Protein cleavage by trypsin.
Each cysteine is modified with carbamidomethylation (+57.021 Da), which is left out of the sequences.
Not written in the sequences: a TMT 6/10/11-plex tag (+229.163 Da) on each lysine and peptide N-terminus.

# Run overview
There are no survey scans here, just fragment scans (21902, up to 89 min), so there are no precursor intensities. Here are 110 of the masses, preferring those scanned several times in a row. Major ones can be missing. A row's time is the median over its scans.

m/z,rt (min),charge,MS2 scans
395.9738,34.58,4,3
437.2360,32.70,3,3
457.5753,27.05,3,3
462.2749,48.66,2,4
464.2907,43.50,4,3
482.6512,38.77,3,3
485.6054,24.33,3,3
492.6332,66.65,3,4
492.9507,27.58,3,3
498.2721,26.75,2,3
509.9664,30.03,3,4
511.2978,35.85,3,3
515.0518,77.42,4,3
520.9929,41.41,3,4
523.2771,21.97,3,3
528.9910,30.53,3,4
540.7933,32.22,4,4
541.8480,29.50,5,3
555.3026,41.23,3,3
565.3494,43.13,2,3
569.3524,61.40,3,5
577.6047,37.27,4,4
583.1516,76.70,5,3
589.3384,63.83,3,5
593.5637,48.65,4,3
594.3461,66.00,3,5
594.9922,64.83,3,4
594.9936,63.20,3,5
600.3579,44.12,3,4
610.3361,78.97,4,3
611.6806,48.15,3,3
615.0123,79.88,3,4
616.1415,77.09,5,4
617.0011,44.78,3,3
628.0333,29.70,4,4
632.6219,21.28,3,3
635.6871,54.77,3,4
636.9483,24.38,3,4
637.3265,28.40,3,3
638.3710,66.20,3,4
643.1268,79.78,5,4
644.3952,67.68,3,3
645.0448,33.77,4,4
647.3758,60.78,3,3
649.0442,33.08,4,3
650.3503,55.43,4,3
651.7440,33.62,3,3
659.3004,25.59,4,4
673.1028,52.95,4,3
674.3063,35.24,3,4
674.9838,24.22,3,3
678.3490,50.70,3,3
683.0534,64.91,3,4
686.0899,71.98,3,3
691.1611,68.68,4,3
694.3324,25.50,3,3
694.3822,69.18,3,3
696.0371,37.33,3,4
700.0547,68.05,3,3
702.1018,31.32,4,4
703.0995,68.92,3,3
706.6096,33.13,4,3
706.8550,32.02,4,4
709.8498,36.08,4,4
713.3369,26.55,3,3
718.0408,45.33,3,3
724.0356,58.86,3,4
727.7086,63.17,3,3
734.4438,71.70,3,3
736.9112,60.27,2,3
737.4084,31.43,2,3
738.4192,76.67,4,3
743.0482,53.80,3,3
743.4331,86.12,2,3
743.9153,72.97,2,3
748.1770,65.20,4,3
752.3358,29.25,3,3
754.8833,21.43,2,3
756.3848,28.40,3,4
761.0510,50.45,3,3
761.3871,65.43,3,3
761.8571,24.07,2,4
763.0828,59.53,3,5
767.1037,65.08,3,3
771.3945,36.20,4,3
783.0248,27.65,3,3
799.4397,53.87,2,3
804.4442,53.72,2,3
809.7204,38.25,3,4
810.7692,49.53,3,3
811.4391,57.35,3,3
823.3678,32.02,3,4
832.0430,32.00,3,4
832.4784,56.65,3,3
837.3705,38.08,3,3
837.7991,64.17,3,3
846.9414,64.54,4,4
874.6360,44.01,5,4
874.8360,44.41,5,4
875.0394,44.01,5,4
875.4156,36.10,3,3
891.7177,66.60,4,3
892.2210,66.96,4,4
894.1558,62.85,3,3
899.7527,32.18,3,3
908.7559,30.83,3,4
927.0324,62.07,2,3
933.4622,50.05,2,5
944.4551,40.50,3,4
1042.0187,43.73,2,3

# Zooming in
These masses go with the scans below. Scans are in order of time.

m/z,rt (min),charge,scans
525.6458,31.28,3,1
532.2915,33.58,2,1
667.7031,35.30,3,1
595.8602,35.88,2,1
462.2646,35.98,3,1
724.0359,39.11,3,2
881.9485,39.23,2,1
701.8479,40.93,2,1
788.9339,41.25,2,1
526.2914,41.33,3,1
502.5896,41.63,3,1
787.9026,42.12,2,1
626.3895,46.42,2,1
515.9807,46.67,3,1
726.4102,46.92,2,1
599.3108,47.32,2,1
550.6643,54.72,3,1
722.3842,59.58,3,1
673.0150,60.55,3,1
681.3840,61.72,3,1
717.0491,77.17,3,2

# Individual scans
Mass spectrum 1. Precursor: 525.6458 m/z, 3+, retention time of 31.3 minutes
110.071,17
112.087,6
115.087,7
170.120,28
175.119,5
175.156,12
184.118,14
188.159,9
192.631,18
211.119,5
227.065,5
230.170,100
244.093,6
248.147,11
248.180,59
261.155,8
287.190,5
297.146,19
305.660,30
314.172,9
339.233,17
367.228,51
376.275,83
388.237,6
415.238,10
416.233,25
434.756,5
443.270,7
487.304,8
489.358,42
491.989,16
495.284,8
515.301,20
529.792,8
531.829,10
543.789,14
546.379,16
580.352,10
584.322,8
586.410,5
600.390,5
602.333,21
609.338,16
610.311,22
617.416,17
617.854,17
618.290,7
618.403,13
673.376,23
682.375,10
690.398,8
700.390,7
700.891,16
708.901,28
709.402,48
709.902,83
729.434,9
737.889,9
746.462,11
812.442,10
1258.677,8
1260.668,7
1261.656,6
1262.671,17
Putative IDs:
#1 GEVSARQELK, probability 99%
Peak assignments: [(230.170, "tag ion"), (376.275, "y1"), (489.358, "y2"), (416.233, "b2"), (673.376, "b5"), (602.333, "b4"), (515.301, "b3"), (543.789, "b8²⁺"), (618.403, "y3"), (746.462, "y4"), (415.238, "b6²⁺"), (812.442, "b6-NH3"), (580.352, "y8²⁺"), (729.434, "y4-NH3"), (487.304, "y6²⁺"), (584.322, "b4-H2O"), (443.270, "y5-NH3²⁺"), (112.087, "immonium R-NH3"), (388.237, "a2"), (600.390, "y3-H2O"), (287.190, "b1")]

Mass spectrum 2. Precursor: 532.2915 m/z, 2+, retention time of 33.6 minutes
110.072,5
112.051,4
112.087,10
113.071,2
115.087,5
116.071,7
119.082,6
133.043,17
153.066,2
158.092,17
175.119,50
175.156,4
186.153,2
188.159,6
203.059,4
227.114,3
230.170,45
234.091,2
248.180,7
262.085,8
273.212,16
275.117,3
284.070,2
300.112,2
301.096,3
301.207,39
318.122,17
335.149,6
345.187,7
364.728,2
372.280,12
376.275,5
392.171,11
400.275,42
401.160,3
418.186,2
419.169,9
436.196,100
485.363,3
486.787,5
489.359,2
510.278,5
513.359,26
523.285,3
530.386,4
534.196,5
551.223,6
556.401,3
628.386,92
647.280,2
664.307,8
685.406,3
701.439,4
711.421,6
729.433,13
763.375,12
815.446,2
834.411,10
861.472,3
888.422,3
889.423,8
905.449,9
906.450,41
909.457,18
Putative IDs:
#1 AVLDTCR, probability 99%
Peak assignments: [(436.196, "y3"), (628.386, "b4"), (175.119, "y1"), (230.170, "tag ion"), (400.275, "b2"), (301.207, "b1"), (513.359, "b3"), (158.092, "y1-NH3"), (318.122, "y2-NH3"), (133.043, "immonium C(cam)"), (273.212, "a1"), (729.433, "b5"), (763.375, "y6"), (372.280, "a2"), (112.087, "immonium R-NH3"), (419.169, "y3-NH3"), (664.307, "y5"), (262.085, "int(TC)"), (551.223, "y4"), (335.149, "y2"), (711.421, "b5-H2O"), (534.196, "y4-NH3"), (701.439, "a5"), (523.285, "prec-H2O²⁺"), (485.363, "a3"), (647.280, "y5-NH3"), (234.091, "int(TC-CO)"), (418.186, "y3-H2O")]

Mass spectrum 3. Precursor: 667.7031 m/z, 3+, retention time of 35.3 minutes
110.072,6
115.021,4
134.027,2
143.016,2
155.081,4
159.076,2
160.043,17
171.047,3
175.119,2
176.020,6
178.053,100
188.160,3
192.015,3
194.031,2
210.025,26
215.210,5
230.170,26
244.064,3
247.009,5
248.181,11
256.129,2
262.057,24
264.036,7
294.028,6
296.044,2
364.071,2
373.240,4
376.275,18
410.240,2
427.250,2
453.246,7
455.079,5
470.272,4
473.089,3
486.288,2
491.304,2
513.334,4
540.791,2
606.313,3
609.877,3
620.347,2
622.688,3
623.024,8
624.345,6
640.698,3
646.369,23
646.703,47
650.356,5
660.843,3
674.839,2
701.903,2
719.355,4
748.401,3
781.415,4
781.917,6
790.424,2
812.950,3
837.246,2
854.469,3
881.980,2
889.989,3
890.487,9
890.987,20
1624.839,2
Putative IDs:
#1 M(+15.99)NYEIKQEDK, probability 90%
Peak assignments: [(646.703, "prec-CH4SO³⁺ 13C"), (230.170, "tag ion"), (646.369, "prec-CH4SO³⁺"), (376.275, "y1"), (719.355, "b4-CH4SO"), (748.401, "y4"), (609.877, "y6²⁺"), (812.950, "y9²⁺"), (491.304, "y2"), (427.250, "b2-CH4SO"), (620.347, "y3")]

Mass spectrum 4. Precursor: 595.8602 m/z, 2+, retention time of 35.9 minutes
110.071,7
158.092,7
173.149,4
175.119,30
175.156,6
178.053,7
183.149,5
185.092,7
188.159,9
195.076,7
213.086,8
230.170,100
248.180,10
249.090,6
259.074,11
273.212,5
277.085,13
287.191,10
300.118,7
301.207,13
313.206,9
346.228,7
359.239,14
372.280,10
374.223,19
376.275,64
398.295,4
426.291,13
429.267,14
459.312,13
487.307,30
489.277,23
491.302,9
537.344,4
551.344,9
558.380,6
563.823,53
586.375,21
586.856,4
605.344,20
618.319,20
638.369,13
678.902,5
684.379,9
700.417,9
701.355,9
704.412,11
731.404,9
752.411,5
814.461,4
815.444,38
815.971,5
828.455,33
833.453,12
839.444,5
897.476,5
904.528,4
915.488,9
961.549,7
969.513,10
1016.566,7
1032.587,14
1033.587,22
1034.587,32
Putative IDs:
#1 GSLVNDK, probability 99%
Peak assignments: [(230.170, "tag ion"), (376.275, "y1"), (815.444, "b6"), (487.307, "b3"), (586.375, "b4"), (605.344, "y3"), (374.223, "b2"), (459.312, "a3"), (704.412, "y4"), (287.191, "b1"), (700.417, "b5"), (491.302, "y2"), (346.228, "a2"), (558.380, "a4"), (586.856, "prec-H2O²⁺"), (904.528, "y6")]

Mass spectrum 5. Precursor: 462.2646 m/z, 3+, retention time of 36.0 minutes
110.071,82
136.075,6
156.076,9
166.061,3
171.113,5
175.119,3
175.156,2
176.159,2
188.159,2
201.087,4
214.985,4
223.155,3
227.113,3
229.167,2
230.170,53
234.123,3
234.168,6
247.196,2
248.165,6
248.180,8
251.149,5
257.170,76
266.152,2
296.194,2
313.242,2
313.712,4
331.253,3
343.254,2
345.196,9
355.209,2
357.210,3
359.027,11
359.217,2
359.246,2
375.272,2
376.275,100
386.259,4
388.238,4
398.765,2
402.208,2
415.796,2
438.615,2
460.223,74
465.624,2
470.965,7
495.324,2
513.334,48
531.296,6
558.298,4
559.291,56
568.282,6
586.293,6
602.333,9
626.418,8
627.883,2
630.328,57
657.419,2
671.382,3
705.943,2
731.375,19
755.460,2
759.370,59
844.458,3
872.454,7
Putative IDs:
#1 DDVAELHK, probability 99%
Peak assignments: [(376.275, "y1"), (110.071, "immonium H"), (257.170, "y2²⁺"), (460.223, "b2"), (759.370, "b5"), (630.328, "b4"), (559.291, "b3"), (230.170, "tag ion"), (513.334, "y2"), (731.375, "a5"), (345.196, "b1"), (602.333, "a4"), (626.418, "y3"), (872.454, "b6"), (531.296, "a3"), (251.149, "int(LH)"), (171.113, "int(VA)"), (313.712, "y3²⁺"), (201.087, "int(AE)"), (844.458, "a6"), (223.155, "int(LH-CO)"), (755.460, "y4"), (359.246, "y1-NH3"), (495.324, "y2-H2O")]

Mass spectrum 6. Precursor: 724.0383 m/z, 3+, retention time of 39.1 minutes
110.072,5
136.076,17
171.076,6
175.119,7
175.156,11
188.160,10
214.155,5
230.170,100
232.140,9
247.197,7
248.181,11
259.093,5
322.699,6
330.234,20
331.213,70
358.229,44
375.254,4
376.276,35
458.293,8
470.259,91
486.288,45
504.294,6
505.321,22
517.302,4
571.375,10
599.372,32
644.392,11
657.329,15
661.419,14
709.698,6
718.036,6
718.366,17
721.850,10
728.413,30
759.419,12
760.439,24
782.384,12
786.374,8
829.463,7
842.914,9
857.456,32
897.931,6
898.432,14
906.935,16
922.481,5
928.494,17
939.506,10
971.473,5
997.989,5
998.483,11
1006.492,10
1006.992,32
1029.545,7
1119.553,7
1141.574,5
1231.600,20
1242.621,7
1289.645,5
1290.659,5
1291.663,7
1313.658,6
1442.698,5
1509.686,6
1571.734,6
Putative IDs:
#1 QQIEEATSDYDREK, probability 99%
Peak assignments: [(230.170, "tag ion"), (470.259, "y5²⁺"), (331.213, "y3²⁺"), (486.288, "b2"), (358.229, "b1"), (376.276, "y1"), (857.456, "b5"), (599.372, "b3"), (728.413, "b4"), (505.321, "y2"), (1231.600, "b9"), (330.234, "a1"), (928.494, "b6"), (718.366, "prec-NH3³⁺"), (136.076, "immonium Y"), (906.935, "y13²⁺"), (657.329, "y9²⁺"), (661.419, "y3"), (898.432, "y13-NH3²⁺"), (759.419, "y4-NH3"), (644.392, "y3-NH3"), (571.375, "a3"), (721.850, "y10²⁺"), (939.506, "y5"), (842.914, "y12²⁺"), (458.293, "a2"), (786.374, "y11²⁺"), (829.463, "a5"), (1242.621, "y8"), (1029.545, "b7"), (322.699, "y3-NH3²⁺"), (718.036, "prec-H2O³⁺"), (1571.734, "y11"), (1509.686, "b11"), (897.931, "b13²⁺"), (1313.658, "y9"), (1141.574, "y7"), (259.093, "int(EE)"), (922.481, "y5-NH3"), (1442.698, "y10")]

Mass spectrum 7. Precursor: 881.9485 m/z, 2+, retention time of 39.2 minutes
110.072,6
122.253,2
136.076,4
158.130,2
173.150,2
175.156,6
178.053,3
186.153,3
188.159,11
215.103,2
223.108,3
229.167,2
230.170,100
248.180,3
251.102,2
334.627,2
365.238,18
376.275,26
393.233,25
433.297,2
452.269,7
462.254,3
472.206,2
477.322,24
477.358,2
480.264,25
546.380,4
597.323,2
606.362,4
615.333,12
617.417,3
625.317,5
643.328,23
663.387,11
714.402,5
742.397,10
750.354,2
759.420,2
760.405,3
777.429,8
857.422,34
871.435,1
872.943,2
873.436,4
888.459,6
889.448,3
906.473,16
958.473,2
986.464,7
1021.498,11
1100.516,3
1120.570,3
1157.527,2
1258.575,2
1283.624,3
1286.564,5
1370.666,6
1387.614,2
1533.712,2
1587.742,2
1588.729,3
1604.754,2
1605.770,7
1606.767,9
Putative IDs:
#1 YSYVDENGETK, probability 99%
Peak assignments: [(230.170, "tag ion"), (857.422, "b5"), (376.275, "y1"), (480.264, "b2"), (393.233, "b1"), (477.322, "y2"), (643.328, "b3"), (365.238, "a1"), (906.473, "y6"), (615.333, "a3"), (663.387, "y4"), (1021.498, "y7"), (742.397, "b4"), (777.429, "y5"), (452.269, "a2"), (986.464, "b6"), (1370.666, "y10"), (888.459, "y6-H2O"), (1286.564, "b9"), (625.317, "b3-H2O"), (714.402, "a4"), (606.362, "y3"), (136.076, "immonium Y"), (873.436, "prec-NH3²⁺"), (1283.624, "y9"), (1120.570, "y8"), (1100.516, "b7"), (462.254, "b2-H2O"), (223.108, "int(SY-CO)"), (889.448, "y6-NH3"), (760.405, "y5-NH3"), (1157.527, "b8"), (872.943, "prec-H2O²⁺"), (1387.614, "b10"), (251.102, "int(SY)"), (958.473, "a6"), (759.420, "y5-H2O"), (215.103, "int(VD)"), (1258.575, "a9")]

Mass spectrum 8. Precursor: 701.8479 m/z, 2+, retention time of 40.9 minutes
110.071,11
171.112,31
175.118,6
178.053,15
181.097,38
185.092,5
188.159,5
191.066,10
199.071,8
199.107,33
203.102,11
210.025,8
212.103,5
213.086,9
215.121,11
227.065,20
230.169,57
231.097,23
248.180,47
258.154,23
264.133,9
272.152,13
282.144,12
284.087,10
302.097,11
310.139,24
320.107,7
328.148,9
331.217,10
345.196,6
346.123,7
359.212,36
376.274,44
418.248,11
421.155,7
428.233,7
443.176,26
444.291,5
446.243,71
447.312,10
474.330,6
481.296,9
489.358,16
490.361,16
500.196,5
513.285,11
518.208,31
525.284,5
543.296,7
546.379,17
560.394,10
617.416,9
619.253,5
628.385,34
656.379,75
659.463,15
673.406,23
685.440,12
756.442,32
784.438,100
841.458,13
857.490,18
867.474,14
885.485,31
Putative IDs:
#1 ESPLQTPTEDG, probability 99%
Peak assignments: [(784.438, "b5"), (656.379, "b4"), (446.243, "b2"), (230.169, "tag ion"), (359.212, "b1"), (628.385, "a4"), (756.442, "a5"), (885.485, "b6"), (518.208, "y5"), (443.176, "int(PTED)"), (310.139, "int(PTE-H2O)"), (857.490, "a6"), (867.474, "b6-H2O"), (418.248, "a2"), (302.097, "y3-H2O"), (331.217, "a1"), (191.066, "y2"), (328.148, "int(PTE)"), (346.123, "int(TED)"), (543.296, "b3"), (421.155, "y4"), (320.107, "y3"), (428.233, "b2-H2O"), (525.284, "b3-H2O"), (619.253, "y6"), (500.196, "y5-H2O")]

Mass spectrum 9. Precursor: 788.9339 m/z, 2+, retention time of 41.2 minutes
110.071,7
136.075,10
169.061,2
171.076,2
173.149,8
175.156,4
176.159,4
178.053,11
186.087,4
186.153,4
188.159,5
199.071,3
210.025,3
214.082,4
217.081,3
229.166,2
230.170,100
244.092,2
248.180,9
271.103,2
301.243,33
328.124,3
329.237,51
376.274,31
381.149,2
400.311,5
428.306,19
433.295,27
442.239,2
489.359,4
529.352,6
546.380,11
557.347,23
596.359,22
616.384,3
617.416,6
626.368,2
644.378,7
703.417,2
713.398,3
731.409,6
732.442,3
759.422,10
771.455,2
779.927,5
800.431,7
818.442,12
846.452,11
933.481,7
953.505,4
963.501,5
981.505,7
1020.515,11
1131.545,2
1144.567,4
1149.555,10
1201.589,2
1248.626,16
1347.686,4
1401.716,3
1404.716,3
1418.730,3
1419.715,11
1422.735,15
Putative IDs:
#1 VVESSSYYGK, probability 99%
Peak assignments: [(230.170, "tag ion"), (329.237, "b1"), (301.243, "a1"), (376.274, "y1"), (433.295, "y2"), (557.347, "b3"), (596.359, "y3"), (428.306, "b2"), (1248.626, "y9"), (818.442, "b6"), (1020.515, "y7"), (846.452, "y5"), (759.422, "y4"), (136.075, "immonium Y"), (1149.555, "y8"), (644.378, "b4"), (800.431, "b6-H2O"), (981.505, "b7"), (933.481, "y6"), (731.409, "b5"), (529.352, "a3"), (779.927, "prec-H2O²⁺"), (963.501, "b7-H2O"), (400.311, "a2"), (953.505, "a7"), (1144.567, "b8"), (713.398, "b5-H2O"), (616.384, "a4"), (199.071, "int(ES-H2O)"), (217.081, "int(ES)"), (703.417, "a5"), (1201.589, "b9"), (1131.545, "y8-H2O"), (626.368, "b4-H2O")]

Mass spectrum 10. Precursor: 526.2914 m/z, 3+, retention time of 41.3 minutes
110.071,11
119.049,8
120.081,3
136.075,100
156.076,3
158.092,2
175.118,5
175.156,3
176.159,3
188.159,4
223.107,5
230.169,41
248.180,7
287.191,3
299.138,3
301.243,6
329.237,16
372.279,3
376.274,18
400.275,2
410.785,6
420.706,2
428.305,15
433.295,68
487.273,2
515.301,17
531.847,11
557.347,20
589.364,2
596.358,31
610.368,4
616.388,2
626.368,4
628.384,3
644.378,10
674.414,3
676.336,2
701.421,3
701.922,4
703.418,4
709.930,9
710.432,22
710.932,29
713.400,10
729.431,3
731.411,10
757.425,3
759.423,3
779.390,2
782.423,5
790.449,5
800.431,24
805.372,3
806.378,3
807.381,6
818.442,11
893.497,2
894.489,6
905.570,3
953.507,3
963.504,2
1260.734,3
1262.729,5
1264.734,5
The same neutral mass as scan 9, at another charge and at about the same time. Recurring here: that scan's b3, b4, b5, b6, y1, y2, y3 and y4.
Putative IDs:
#1 VVESSSYYGK, probability 99%
Peak assignments: [(136.075, "immonium Y"), (433.295, "y2"), (230.169, "tag ion"), (596.358, "y3"), (800.431, "b6-H2O"), (557.347, "b3"), (376.274, "y1"), (329.237, "b1"), (428.305, "b2"), (818.442, "b6"), (731.411, "b5"), (713.400, "b5-H2O"), (644.378, "b4"), (301.243, "a1"), (790.449, "a6"), (626.368, "b4-H2O"), (703.418, "a5"), (759.423, "y4"), (616.388, "a4")]

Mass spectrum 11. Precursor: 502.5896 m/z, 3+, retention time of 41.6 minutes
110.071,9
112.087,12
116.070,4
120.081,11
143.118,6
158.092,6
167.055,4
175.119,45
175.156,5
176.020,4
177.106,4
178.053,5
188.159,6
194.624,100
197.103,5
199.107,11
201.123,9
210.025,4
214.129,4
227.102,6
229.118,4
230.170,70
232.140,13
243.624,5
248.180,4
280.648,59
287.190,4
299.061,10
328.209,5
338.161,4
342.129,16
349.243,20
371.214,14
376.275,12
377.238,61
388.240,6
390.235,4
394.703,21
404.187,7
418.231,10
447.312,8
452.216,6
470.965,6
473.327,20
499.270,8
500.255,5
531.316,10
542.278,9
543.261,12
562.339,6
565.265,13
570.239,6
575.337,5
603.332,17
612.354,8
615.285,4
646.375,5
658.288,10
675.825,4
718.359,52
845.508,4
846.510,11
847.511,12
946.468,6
Putative IDs:
#1 FPEDLDGDGRR, probability 99%
Peak assignments: [(194.624, "y3²⁺"), (230.170, "tag ion"), (377.238, "b1"), (280.648, "y5²⁺"), (718.359, "b4"), (175.119, "y1"), (394.703, "y7²⁺"), (349.243, "a1"), (603.332, "b3"), (342.129, "int(PED)"), (371.214, "y3-NH3"), (565.265, "y10²⁺"), (112.087, "immonium R-NH3"), (543.261, "y5-NH3"), (120.081, "immonium F"), (199.107, "int(PE-CO)"), (658.288, "y6-NH3"), (542.278, "y5-H2O"), (201.123, "int(DL-CO)"), (388.240, "y3"), (227.102, "int(PE)"), (946.468, "b6"), (452.216, "y8²⁺"), (570.239, "int(PEDLD)"), (158.092, "y1-NH3"), (575.337, "a3"), (243.624, "y4-NH3²⁺"), (229.118, "int(DL)"), (214.129, "int(GR)"), (338.161, "y6²⁺")]

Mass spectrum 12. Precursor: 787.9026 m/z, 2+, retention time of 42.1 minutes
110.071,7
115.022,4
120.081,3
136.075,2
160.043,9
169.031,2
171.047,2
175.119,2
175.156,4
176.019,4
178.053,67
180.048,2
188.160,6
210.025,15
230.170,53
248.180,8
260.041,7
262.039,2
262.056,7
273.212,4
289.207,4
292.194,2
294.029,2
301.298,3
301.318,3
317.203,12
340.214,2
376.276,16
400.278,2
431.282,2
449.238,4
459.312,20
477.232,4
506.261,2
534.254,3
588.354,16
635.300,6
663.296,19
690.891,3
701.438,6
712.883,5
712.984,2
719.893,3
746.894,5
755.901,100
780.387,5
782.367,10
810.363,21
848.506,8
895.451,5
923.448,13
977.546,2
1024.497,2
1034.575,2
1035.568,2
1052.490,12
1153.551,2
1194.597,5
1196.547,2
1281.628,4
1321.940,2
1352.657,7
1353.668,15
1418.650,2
Putative IDs:
#1 SCGEFIEM(+15.99)K, probability 99%
Peak assignments: [(755.901, "prec-CH4SO²⁺"), (230.170, "tag ion"), (810.363, "b5"), (459.312, "y2-CH4SO"), (663.296, "b4"), (376.276, "y1"), (588.354, "y3-CH4SO"), (923.448, "b6"), (1052.490, "b7"), (317.203, "b1"), (782.367, "a5"), (848.506, "y5-CH4SO"), (635.300, "a4"), (701.438, "y4-CH4SO"), (895.451, "a6"), (1194.597, "y8-CH4SO"), (289.207, "a1"), (477.232, "b2"), (449.238, "a2"), (534.254, "b3"), (120.081, "immonium F"), (1024.497, "a7"), (506.261, "a3"), (1034.575, "y7-CH4SO"), (977.546, "y6-CH4SO")]

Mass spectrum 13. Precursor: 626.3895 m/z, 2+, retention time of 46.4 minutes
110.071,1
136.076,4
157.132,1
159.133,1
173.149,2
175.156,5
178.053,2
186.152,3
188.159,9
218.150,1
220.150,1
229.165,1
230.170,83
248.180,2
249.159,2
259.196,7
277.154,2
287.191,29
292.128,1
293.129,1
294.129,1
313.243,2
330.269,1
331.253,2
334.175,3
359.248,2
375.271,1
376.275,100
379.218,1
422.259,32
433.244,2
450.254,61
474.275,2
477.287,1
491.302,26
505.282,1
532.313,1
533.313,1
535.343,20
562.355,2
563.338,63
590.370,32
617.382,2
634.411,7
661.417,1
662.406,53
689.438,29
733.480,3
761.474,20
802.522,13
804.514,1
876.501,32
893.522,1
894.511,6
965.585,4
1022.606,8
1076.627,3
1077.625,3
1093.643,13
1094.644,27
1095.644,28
Putative IDs:
#1 GYIVVDK, probability 99%
Peak assignments: [(376.275, "y1"), (230.170, "tag ion"), (563.338, "b3"), (450.254, "b2"), (662.406, "b4"), (876.501, "b6"), (422.259, "a2"), (590.370, "y3"), (287.191, "b1"), (689.438, "y4"), (491.302, "y2"), (761.474, "b5"), (535.343, "a3"), (802.522, "y5"), (634.411, "a4"), (259.196, "a1"), (965.585, "y6"), (136.076, "immonium Y"), (733.480, "a5"), (249.159, "int(YI-CO)"), (277.154, "int(YI)"), (359.248, "y1-NH3"), (474.275, "y2-NH3"), (617.382, "prec-H2O²⁺")]

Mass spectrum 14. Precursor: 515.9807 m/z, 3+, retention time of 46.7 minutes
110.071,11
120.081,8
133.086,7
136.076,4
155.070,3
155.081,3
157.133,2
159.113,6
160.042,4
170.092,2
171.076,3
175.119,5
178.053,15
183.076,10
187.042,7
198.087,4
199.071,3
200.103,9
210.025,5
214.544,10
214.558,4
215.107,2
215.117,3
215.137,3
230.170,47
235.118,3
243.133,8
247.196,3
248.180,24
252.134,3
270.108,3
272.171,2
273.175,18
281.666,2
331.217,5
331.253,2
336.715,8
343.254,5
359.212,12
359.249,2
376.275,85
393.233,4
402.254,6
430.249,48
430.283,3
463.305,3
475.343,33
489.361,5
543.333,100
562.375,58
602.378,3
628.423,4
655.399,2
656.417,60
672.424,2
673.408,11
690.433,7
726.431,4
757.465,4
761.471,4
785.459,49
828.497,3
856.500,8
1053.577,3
Putative IDs:
#1 EAILEAQSVK, probability 99%
Peak assignments: [(543.333, "b3"), (376.275, "y1"), (656.417, "b4"), (562.375, "y3"), (785.459, "b5"), (430.249, "b2"), (230.170, "tag ion"), (475.343, "y2"), (273.175, "y3-NH3²⁺"), (359.212, "b1"), (673.408, "y4-NH3"), (200.103, "int(AQ)"), (856.500, "b6"), (243.133, "int(LE)"), (336.715, "y4-H2O²⁺"), (690.433, "y4"), (402.254, "a2"), (331.217, "a1"), (628.423, "a4"), (757.465, "a5"), (761.471, "y5"), (215.137, "int(LE-CO)"), (1053.577, "b8-H2O"), (828.497, "a6"), (359.249, "y1-NH3"), (672.424, "y4-H2O")]

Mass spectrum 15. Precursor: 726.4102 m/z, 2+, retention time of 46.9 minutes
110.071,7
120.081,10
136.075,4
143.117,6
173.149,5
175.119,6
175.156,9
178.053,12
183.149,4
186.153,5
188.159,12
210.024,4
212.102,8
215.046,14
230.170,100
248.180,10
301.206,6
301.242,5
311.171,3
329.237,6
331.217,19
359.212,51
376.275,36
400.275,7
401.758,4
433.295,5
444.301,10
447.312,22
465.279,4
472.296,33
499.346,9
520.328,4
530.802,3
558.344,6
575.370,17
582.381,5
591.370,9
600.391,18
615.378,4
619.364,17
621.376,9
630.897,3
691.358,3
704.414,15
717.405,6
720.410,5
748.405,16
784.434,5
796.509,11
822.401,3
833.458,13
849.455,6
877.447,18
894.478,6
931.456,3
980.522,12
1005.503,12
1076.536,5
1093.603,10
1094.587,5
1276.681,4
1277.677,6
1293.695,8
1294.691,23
Putative IDs:
#1 ELFEEQAK, probability 99%
Peak assignments: [(230.170, "tag ion"), (359.212, "b1"), (376.275, "y1"), (472.296, "b2"), (447.312, "y2"), (331.217, "a1"), (877.447, "b5"), (619.364, "b3"), (575.370, "y3"), (748.405, "b4"), (704.414, "y4"), (833.458, "y5"), (1005.503, "b6"), (980.522, "y6"), (444.301, "a2"), (120.081, "immonium F"), (1093.603, "y7"), (591.370, "a3"), (849.455, "a5"), (558.344, "y3-NH3"), (717.405, "prec-H2O²⁺"), (1076.536, "b7"), (720.410, "a4")]

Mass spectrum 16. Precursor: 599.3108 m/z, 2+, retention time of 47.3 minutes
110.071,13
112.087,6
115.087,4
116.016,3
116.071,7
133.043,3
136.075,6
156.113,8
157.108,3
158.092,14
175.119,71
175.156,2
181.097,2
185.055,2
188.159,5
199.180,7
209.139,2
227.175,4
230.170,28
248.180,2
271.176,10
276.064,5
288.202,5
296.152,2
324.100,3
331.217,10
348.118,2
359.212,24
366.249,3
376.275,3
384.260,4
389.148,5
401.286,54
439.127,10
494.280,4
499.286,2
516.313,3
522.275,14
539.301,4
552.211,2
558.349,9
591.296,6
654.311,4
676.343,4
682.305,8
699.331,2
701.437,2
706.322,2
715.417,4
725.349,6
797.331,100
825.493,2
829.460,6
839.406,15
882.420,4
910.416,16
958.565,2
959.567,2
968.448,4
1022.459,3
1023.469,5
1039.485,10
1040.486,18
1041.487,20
Putative IDs:
#1 EYCDLLR, probability 99%
Peak assignments: [(797.331, "b4"), (175.119, "y1"), (401.286, "y3"), (230.170, "tag ion"), (359.212, "b1"), (910.416, "b5"), (839.406, "y6"), (158.092, "y1-NH3"), (522.275, "b2"), (331.217, "a1"), (271.176, "y2-NH3"), (439.127, "int(YCD)"), (682.305, "b3"), (199.180, "int(LL-CO)"), (136.075, "immonium Y"), (112.087, "immonium R-NH3"), (288.202, "y2"), (276.064, "int(CD)"), (389.148, "int(CDL)"), (654.311, "a3"), (494.280, "a2"), (882.420, "a5"), (676.343, "y5"), (227.175, "int(LL)"), (384.260, "y3-NH3"), (516.313, "y4"), (133.043, "immonium C(cam)"), (324.100, "int(YC)"), (157.108, "y1-H2O"), (499.286, "y4-NH3"), (552.211, "int(YCDL)")]

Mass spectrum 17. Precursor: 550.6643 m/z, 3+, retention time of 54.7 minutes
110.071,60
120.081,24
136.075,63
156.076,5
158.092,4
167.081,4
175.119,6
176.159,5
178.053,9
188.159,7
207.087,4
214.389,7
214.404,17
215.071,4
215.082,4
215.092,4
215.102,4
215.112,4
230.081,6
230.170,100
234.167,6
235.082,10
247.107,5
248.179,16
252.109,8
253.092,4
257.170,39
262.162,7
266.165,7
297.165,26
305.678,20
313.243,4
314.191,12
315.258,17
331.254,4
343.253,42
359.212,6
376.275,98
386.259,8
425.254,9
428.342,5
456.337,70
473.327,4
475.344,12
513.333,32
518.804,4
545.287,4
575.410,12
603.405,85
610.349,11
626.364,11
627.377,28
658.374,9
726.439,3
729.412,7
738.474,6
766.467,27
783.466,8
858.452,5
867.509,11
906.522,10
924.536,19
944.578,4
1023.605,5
Putative IDs:
#1 ILFYTGVNHK, probability 99%
Peak assignments: [(230.170, "tag ion"), (376.275, "y1"), (603.405, "b3"), (456.337, "b2"), (136.075, "immonium Y"), (110.071, "immonium H"), (343.253, "b1"), (257.170, "y2²⁺"), (513.333, "y2"), (627.377, "y3"), (766.467, "b4"), (120.081, "immonium F"), (305.678, "y3-NH3²⁺"), (924.536, "b6"), (315.258, "a1"), (575.410, "a3"), (314.191, "y3²⁺"), (610.349, "y3-NH3"), (867.509, "b5"), (906.522, "b6-H2O"), (252.109, "int(NH)"), (783.466, "y5"), (738.474, "a4"), (428.342, "a2"), (1023.605, "b7"), (726.439, "y4")]

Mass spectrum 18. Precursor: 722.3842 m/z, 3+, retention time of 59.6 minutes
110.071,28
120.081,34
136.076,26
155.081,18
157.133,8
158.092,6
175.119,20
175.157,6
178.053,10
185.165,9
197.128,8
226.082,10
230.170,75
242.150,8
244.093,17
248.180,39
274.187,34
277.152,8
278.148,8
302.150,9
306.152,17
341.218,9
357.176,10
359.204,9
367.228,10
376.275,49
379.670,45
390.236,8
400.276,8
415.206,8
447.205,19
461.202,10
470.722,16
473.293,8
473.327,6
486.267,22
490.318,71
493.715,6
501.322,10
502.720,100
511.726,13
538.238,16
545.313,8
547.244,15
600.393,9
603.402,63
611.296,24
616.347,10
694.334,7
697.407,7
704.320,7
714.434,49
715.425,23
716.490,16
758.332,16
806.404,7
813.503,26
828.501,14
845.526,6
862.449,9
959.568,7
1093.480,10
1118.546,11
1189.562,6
Putative IDs:
#1 HEDM(+15.99)YTAINELINK, probability 99%
Peak assignments: [(502.720, "b6-H2O²⁺"), (230.170, "tag ion"), (490.318, "y2"), (603.402, "y3"), (376.275, "y1"), (379.670, "b4²⁺"), (110.071, "immonium H"), (136.076, "immonium Y"), (611.296, "b3"), (244.093, "int(NE)"), (306.152, "b3²⁺"), (538.238, "b7-H2O²⁺"), (716.490, "y4"), (758.332, "b4"), (547.244, "b7²⁺"), (828.501, "y5-NH3"), (511.726, "b6²⁺"), (226.082, "int(NE-H2O)"), (367.228, "b1"), (357.176, "int(INE)"), (461.202, "b5²⁺"), (1093.480, "b7"), (341.218, "int(LIN)"), (473.293, "y2-NH3"), (959.568, "y6"), (694.334, "b4-CH4SO"), (845.526, "y5")]

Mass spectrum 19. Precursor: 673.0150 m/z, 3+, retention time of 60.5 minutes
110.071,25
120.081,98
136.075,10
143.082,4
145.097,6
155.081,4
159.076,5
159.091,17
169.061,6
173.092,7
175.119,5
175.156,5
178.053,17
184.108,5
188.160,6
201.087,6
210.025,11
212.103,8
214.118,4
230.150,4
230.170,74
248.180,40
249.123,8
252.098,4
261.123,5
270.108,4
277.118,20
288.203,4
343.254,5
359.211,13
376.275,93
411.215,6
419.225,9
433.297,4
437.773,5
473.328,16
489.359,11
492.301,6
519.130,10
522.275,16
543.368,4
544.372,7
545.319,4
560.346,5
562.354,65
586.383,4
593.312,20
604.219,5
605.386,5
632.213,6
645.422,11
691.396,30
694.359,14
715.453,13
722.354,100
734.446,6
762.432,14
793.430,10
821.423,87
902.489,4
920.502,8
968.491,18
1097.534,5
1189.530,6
Putative IDs:
#1 EYAEVFEGTAEWK, probability 99%
Peak assignments: [(722.354, "b4"), (120.081, "immonium F"), (376.275, "y1"), (821.423, "b5"), (230.170, "tag ion"), (562.354, "y2"), (691.396, "y3"), (277.118, "int(FE)"), (593.312, "b3"), (968.491, "b6"), (159.091, "immonium W"), (522.275, "b2"), (762.432, "y4"), (694.359, "a4"), (359.211, "b1"), (793.430, "a5"), (136.075, "immonium Y"), (249.123, "int(FE-CO)"), (920.502, "y6"), (173.092, "int(TA)"), (201.087, "int(AE)"), (145.097, "int(TA-CO)"), (1097.534, "b7"), (159.076, "int(GT)"), (155.081, "int(TA-H2O)"), (902.489, "y6-H2O")]

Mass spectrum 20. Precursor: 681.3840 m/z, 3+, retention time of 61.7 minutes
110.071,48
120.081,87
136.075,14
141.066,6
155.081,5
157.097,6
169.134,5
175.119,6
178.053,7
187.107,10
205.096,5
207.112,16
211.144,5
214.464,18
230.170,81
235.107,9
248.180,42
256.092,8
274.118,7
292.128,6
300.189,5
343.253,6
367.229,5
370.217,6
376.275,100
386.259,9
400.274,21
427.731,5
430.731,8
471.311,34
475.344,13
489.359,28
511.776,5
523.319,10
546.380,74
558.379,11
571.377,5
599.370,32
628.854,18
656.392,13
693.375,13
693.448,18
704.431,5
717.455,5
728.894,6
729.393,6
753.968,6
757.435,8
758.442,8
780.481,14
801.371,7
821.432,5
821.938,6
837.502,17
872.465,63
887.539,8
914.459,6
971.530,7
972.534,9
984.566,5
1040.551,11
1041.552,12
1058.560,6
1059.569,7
Putative IDs:
#1 GLAQGTDVSFGSFGLK, probability 99%
Peak assignments: [(376.275, "y1"), (120.081, "immonium F"), (230.170, "tag ion"), (546.380, "y3"), (872.465, "b7"), (471.311, "b3"), (599.370, "b4"), (489.359, "y2"), (400.274, "b2"), (693.448, "y4"), (837.502, "y6"), (207.112, "int(SF-CO)"), (780.481, "y5"), (656.392, "b5"), (1041.552, "b9-H2O 13C"), (1040.551, "b9-H2O"), (187.107, "int(VS)"), (235.107, "int(SF)"), (757.435, "b6"), (1059.569, "b9 13C"), (274.118, "int(SFG-H2O)"), (971.530, "b8"), (292.128, "int(SFG)"), (1058.560, "b9"), (821.938, "y14²⁺"), (205.096, "int(FG)"), (984.566, "y7"), (571.377, "a4")]

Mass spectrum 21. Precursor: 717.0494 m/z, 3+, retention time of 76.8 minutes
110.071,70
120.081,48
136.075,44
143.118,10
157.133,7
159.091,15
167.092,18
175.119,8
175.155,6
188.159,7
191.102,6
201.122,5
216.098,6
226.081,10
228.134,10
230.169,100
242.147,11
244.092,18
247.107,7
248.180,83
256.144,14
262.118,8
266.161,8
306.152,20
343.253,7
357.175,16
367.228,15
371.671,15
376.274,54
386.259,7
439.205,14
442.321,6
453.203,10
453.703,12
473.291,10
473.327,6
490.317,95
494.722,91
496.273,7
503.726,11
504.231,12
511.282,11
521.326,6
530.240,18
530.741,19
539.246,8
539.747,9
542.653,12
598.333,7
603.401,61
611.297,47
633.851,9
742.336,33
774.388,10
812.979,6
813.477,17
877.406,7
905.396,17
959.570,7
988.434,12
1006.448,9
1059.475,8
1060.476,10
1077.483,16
Relative to scan 18, this peptide measures about 16.00 Da lighter. Shared peaks include scan 18's b1, b3, b3²⁺, y1, y2, y3 and y6. Shifted by that mass, divided by the ion's charge: that scan's b4 to 742.336, b4²⁺ to 371.671, b5²⁺ to 453.203, b6²⁺ to 503.726, b7 to 1077.483.
Putative IDs:
#1 HEDMYTAINELINK, probability 99%
Peak assignments: [(230.169, "tag ion"), (490.317, "y2"), (494.722, "b6-H2O²⁺"), (110.071, "immonium H"), (603.401, "y3"), (376.274, "y1"), (611.297, "b3"), (136.075, "immonium Y"), (742.336, "b4"), (306.152, "b3²⁺"), (530.741, "b7-H2O²⁺ 13C"), (244.092, "int(NE)"), (530.240, "b7-H2O²⁺"), (905.396, "b5"), (1077.483, "b7"), (357.175, "int(INE)"), (367.228, "b1"), (371.671, "b4²⁺"), (504.231, "b6²⁺ 13C"), (988.434, "b6-H2O"), (503.726, "b6²⁺"), (226.081, "int(NE-H2O)"), (473.291, "y2-NH3"), (228.134, "int(IN)"), (1060.476, "b7-H2O 13C"), (453.203, "b5²⁺"), (1006.448, "b6"), (539.747, "b7²⁺ 13C"), (539.246, "b7²⁺"), (1059.475, "b7-H2O"), (877.406, "a5"), (496.273, "b2"), (959.570, "y6"), (216.098, "int(NE-CO)")]

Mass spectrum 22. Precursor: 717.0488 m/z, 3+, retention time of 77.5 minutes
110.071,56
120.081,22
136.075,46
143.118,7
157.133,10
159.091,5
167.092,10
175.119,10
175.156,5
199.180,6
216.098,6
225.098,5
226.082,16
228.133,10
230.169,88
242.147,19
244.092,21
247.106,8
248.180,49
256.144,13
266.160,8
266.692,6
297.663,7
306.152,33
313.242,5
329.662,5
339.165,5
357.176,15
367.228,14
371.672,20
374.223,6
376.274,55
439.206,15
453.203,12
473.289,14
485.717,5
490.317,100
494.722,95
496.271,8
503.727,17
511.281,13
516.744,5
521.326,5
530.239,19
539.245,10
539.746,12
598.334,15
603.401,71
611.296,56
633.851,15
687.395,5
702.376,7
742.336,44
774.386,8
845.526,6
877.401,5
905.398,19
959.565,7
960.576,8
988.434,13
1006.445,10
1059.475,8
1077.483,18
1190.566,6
Same precursor as scan 21. Shared peaks include that scan's b6, b6²⁺, b7, b7²⁺, y1, y2, y3 and y6.
Putative IDs:
#1 HEDMYTAINELINK, probability 99%
Peak assignments: [(490.317, "y2"), (494.722, "b6-H2O²⁺"), (230.169, "tag ion"), (603.401, "y3"), (611.296, "b3"), (110.071, "immonium H"), (376.274, "y1"), (136.075, "immonium Y"), (742.336, "b4"), (306.152, "b3²⁺"), (244.092, "int(NE)"), (371.672, "b4²⁺"), (530.239, "b7-H2O²⁺"), (905.398, "b5"), (1077.483, "b7"), (503.727, "b6²⁺"), (226.082, "int(NE-H2O)"), (357.176, "int(INE)"), (367.228, "b1"), (473.289, "y2-NH3"), (988.434, "b6-H2O"), (453.203, "b5²⁺"), (539.746, "b7²⁺ 13C"), (228.133, "int(IN)"), (1006.445, "b6"), (539.245, "b7²⁺"), (496.271, "b2"), (960.576, "y6 13C"), (1059.475, "b7-H2O"), (959.565, "y6"), (216.098, "int(NE-CO)"), (845.526, "y5"), (1190.566, "b8"), (877.401, "a5"), (339.165, "int(INE-H2O)")]

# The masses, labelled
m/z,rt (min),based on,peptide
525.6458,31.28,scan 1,GEVSARQELK
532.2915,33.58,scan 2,AVLDTCR
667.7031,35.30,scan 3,M(+15.99)NYEIKQEDK
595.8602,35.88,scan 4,GSLVNDK
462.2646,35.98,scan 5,DDVAELHK
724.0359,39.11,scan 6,QQIEEATSDYDREK
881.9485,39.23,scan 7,YSYVDENGETK
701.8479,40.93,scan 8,ESPLQTPTEDG
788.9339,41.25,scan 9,VVESSSYYGK
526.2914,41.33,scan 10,VVESSSYYGK
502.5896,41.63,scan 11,FPEDLDGDGRR
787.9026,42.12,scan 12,SCGEFIEM(+15.99)K
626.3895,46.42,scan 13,GYIVVDK
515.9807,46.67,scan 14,EAILEAQSVK
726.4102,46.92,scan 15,ELFEEQAK
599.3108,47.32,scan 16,EYCDLLR
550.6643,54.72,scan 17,ILFYTGVNHK
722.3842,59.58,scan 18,HEDM(+15.99)YTAINELINK
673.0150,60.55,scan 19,EYAEVFEGTAEWK
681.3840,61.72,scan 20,GLAQGTDVSFGSFGLK
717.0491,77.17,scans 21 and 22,HEDMYTAINELINK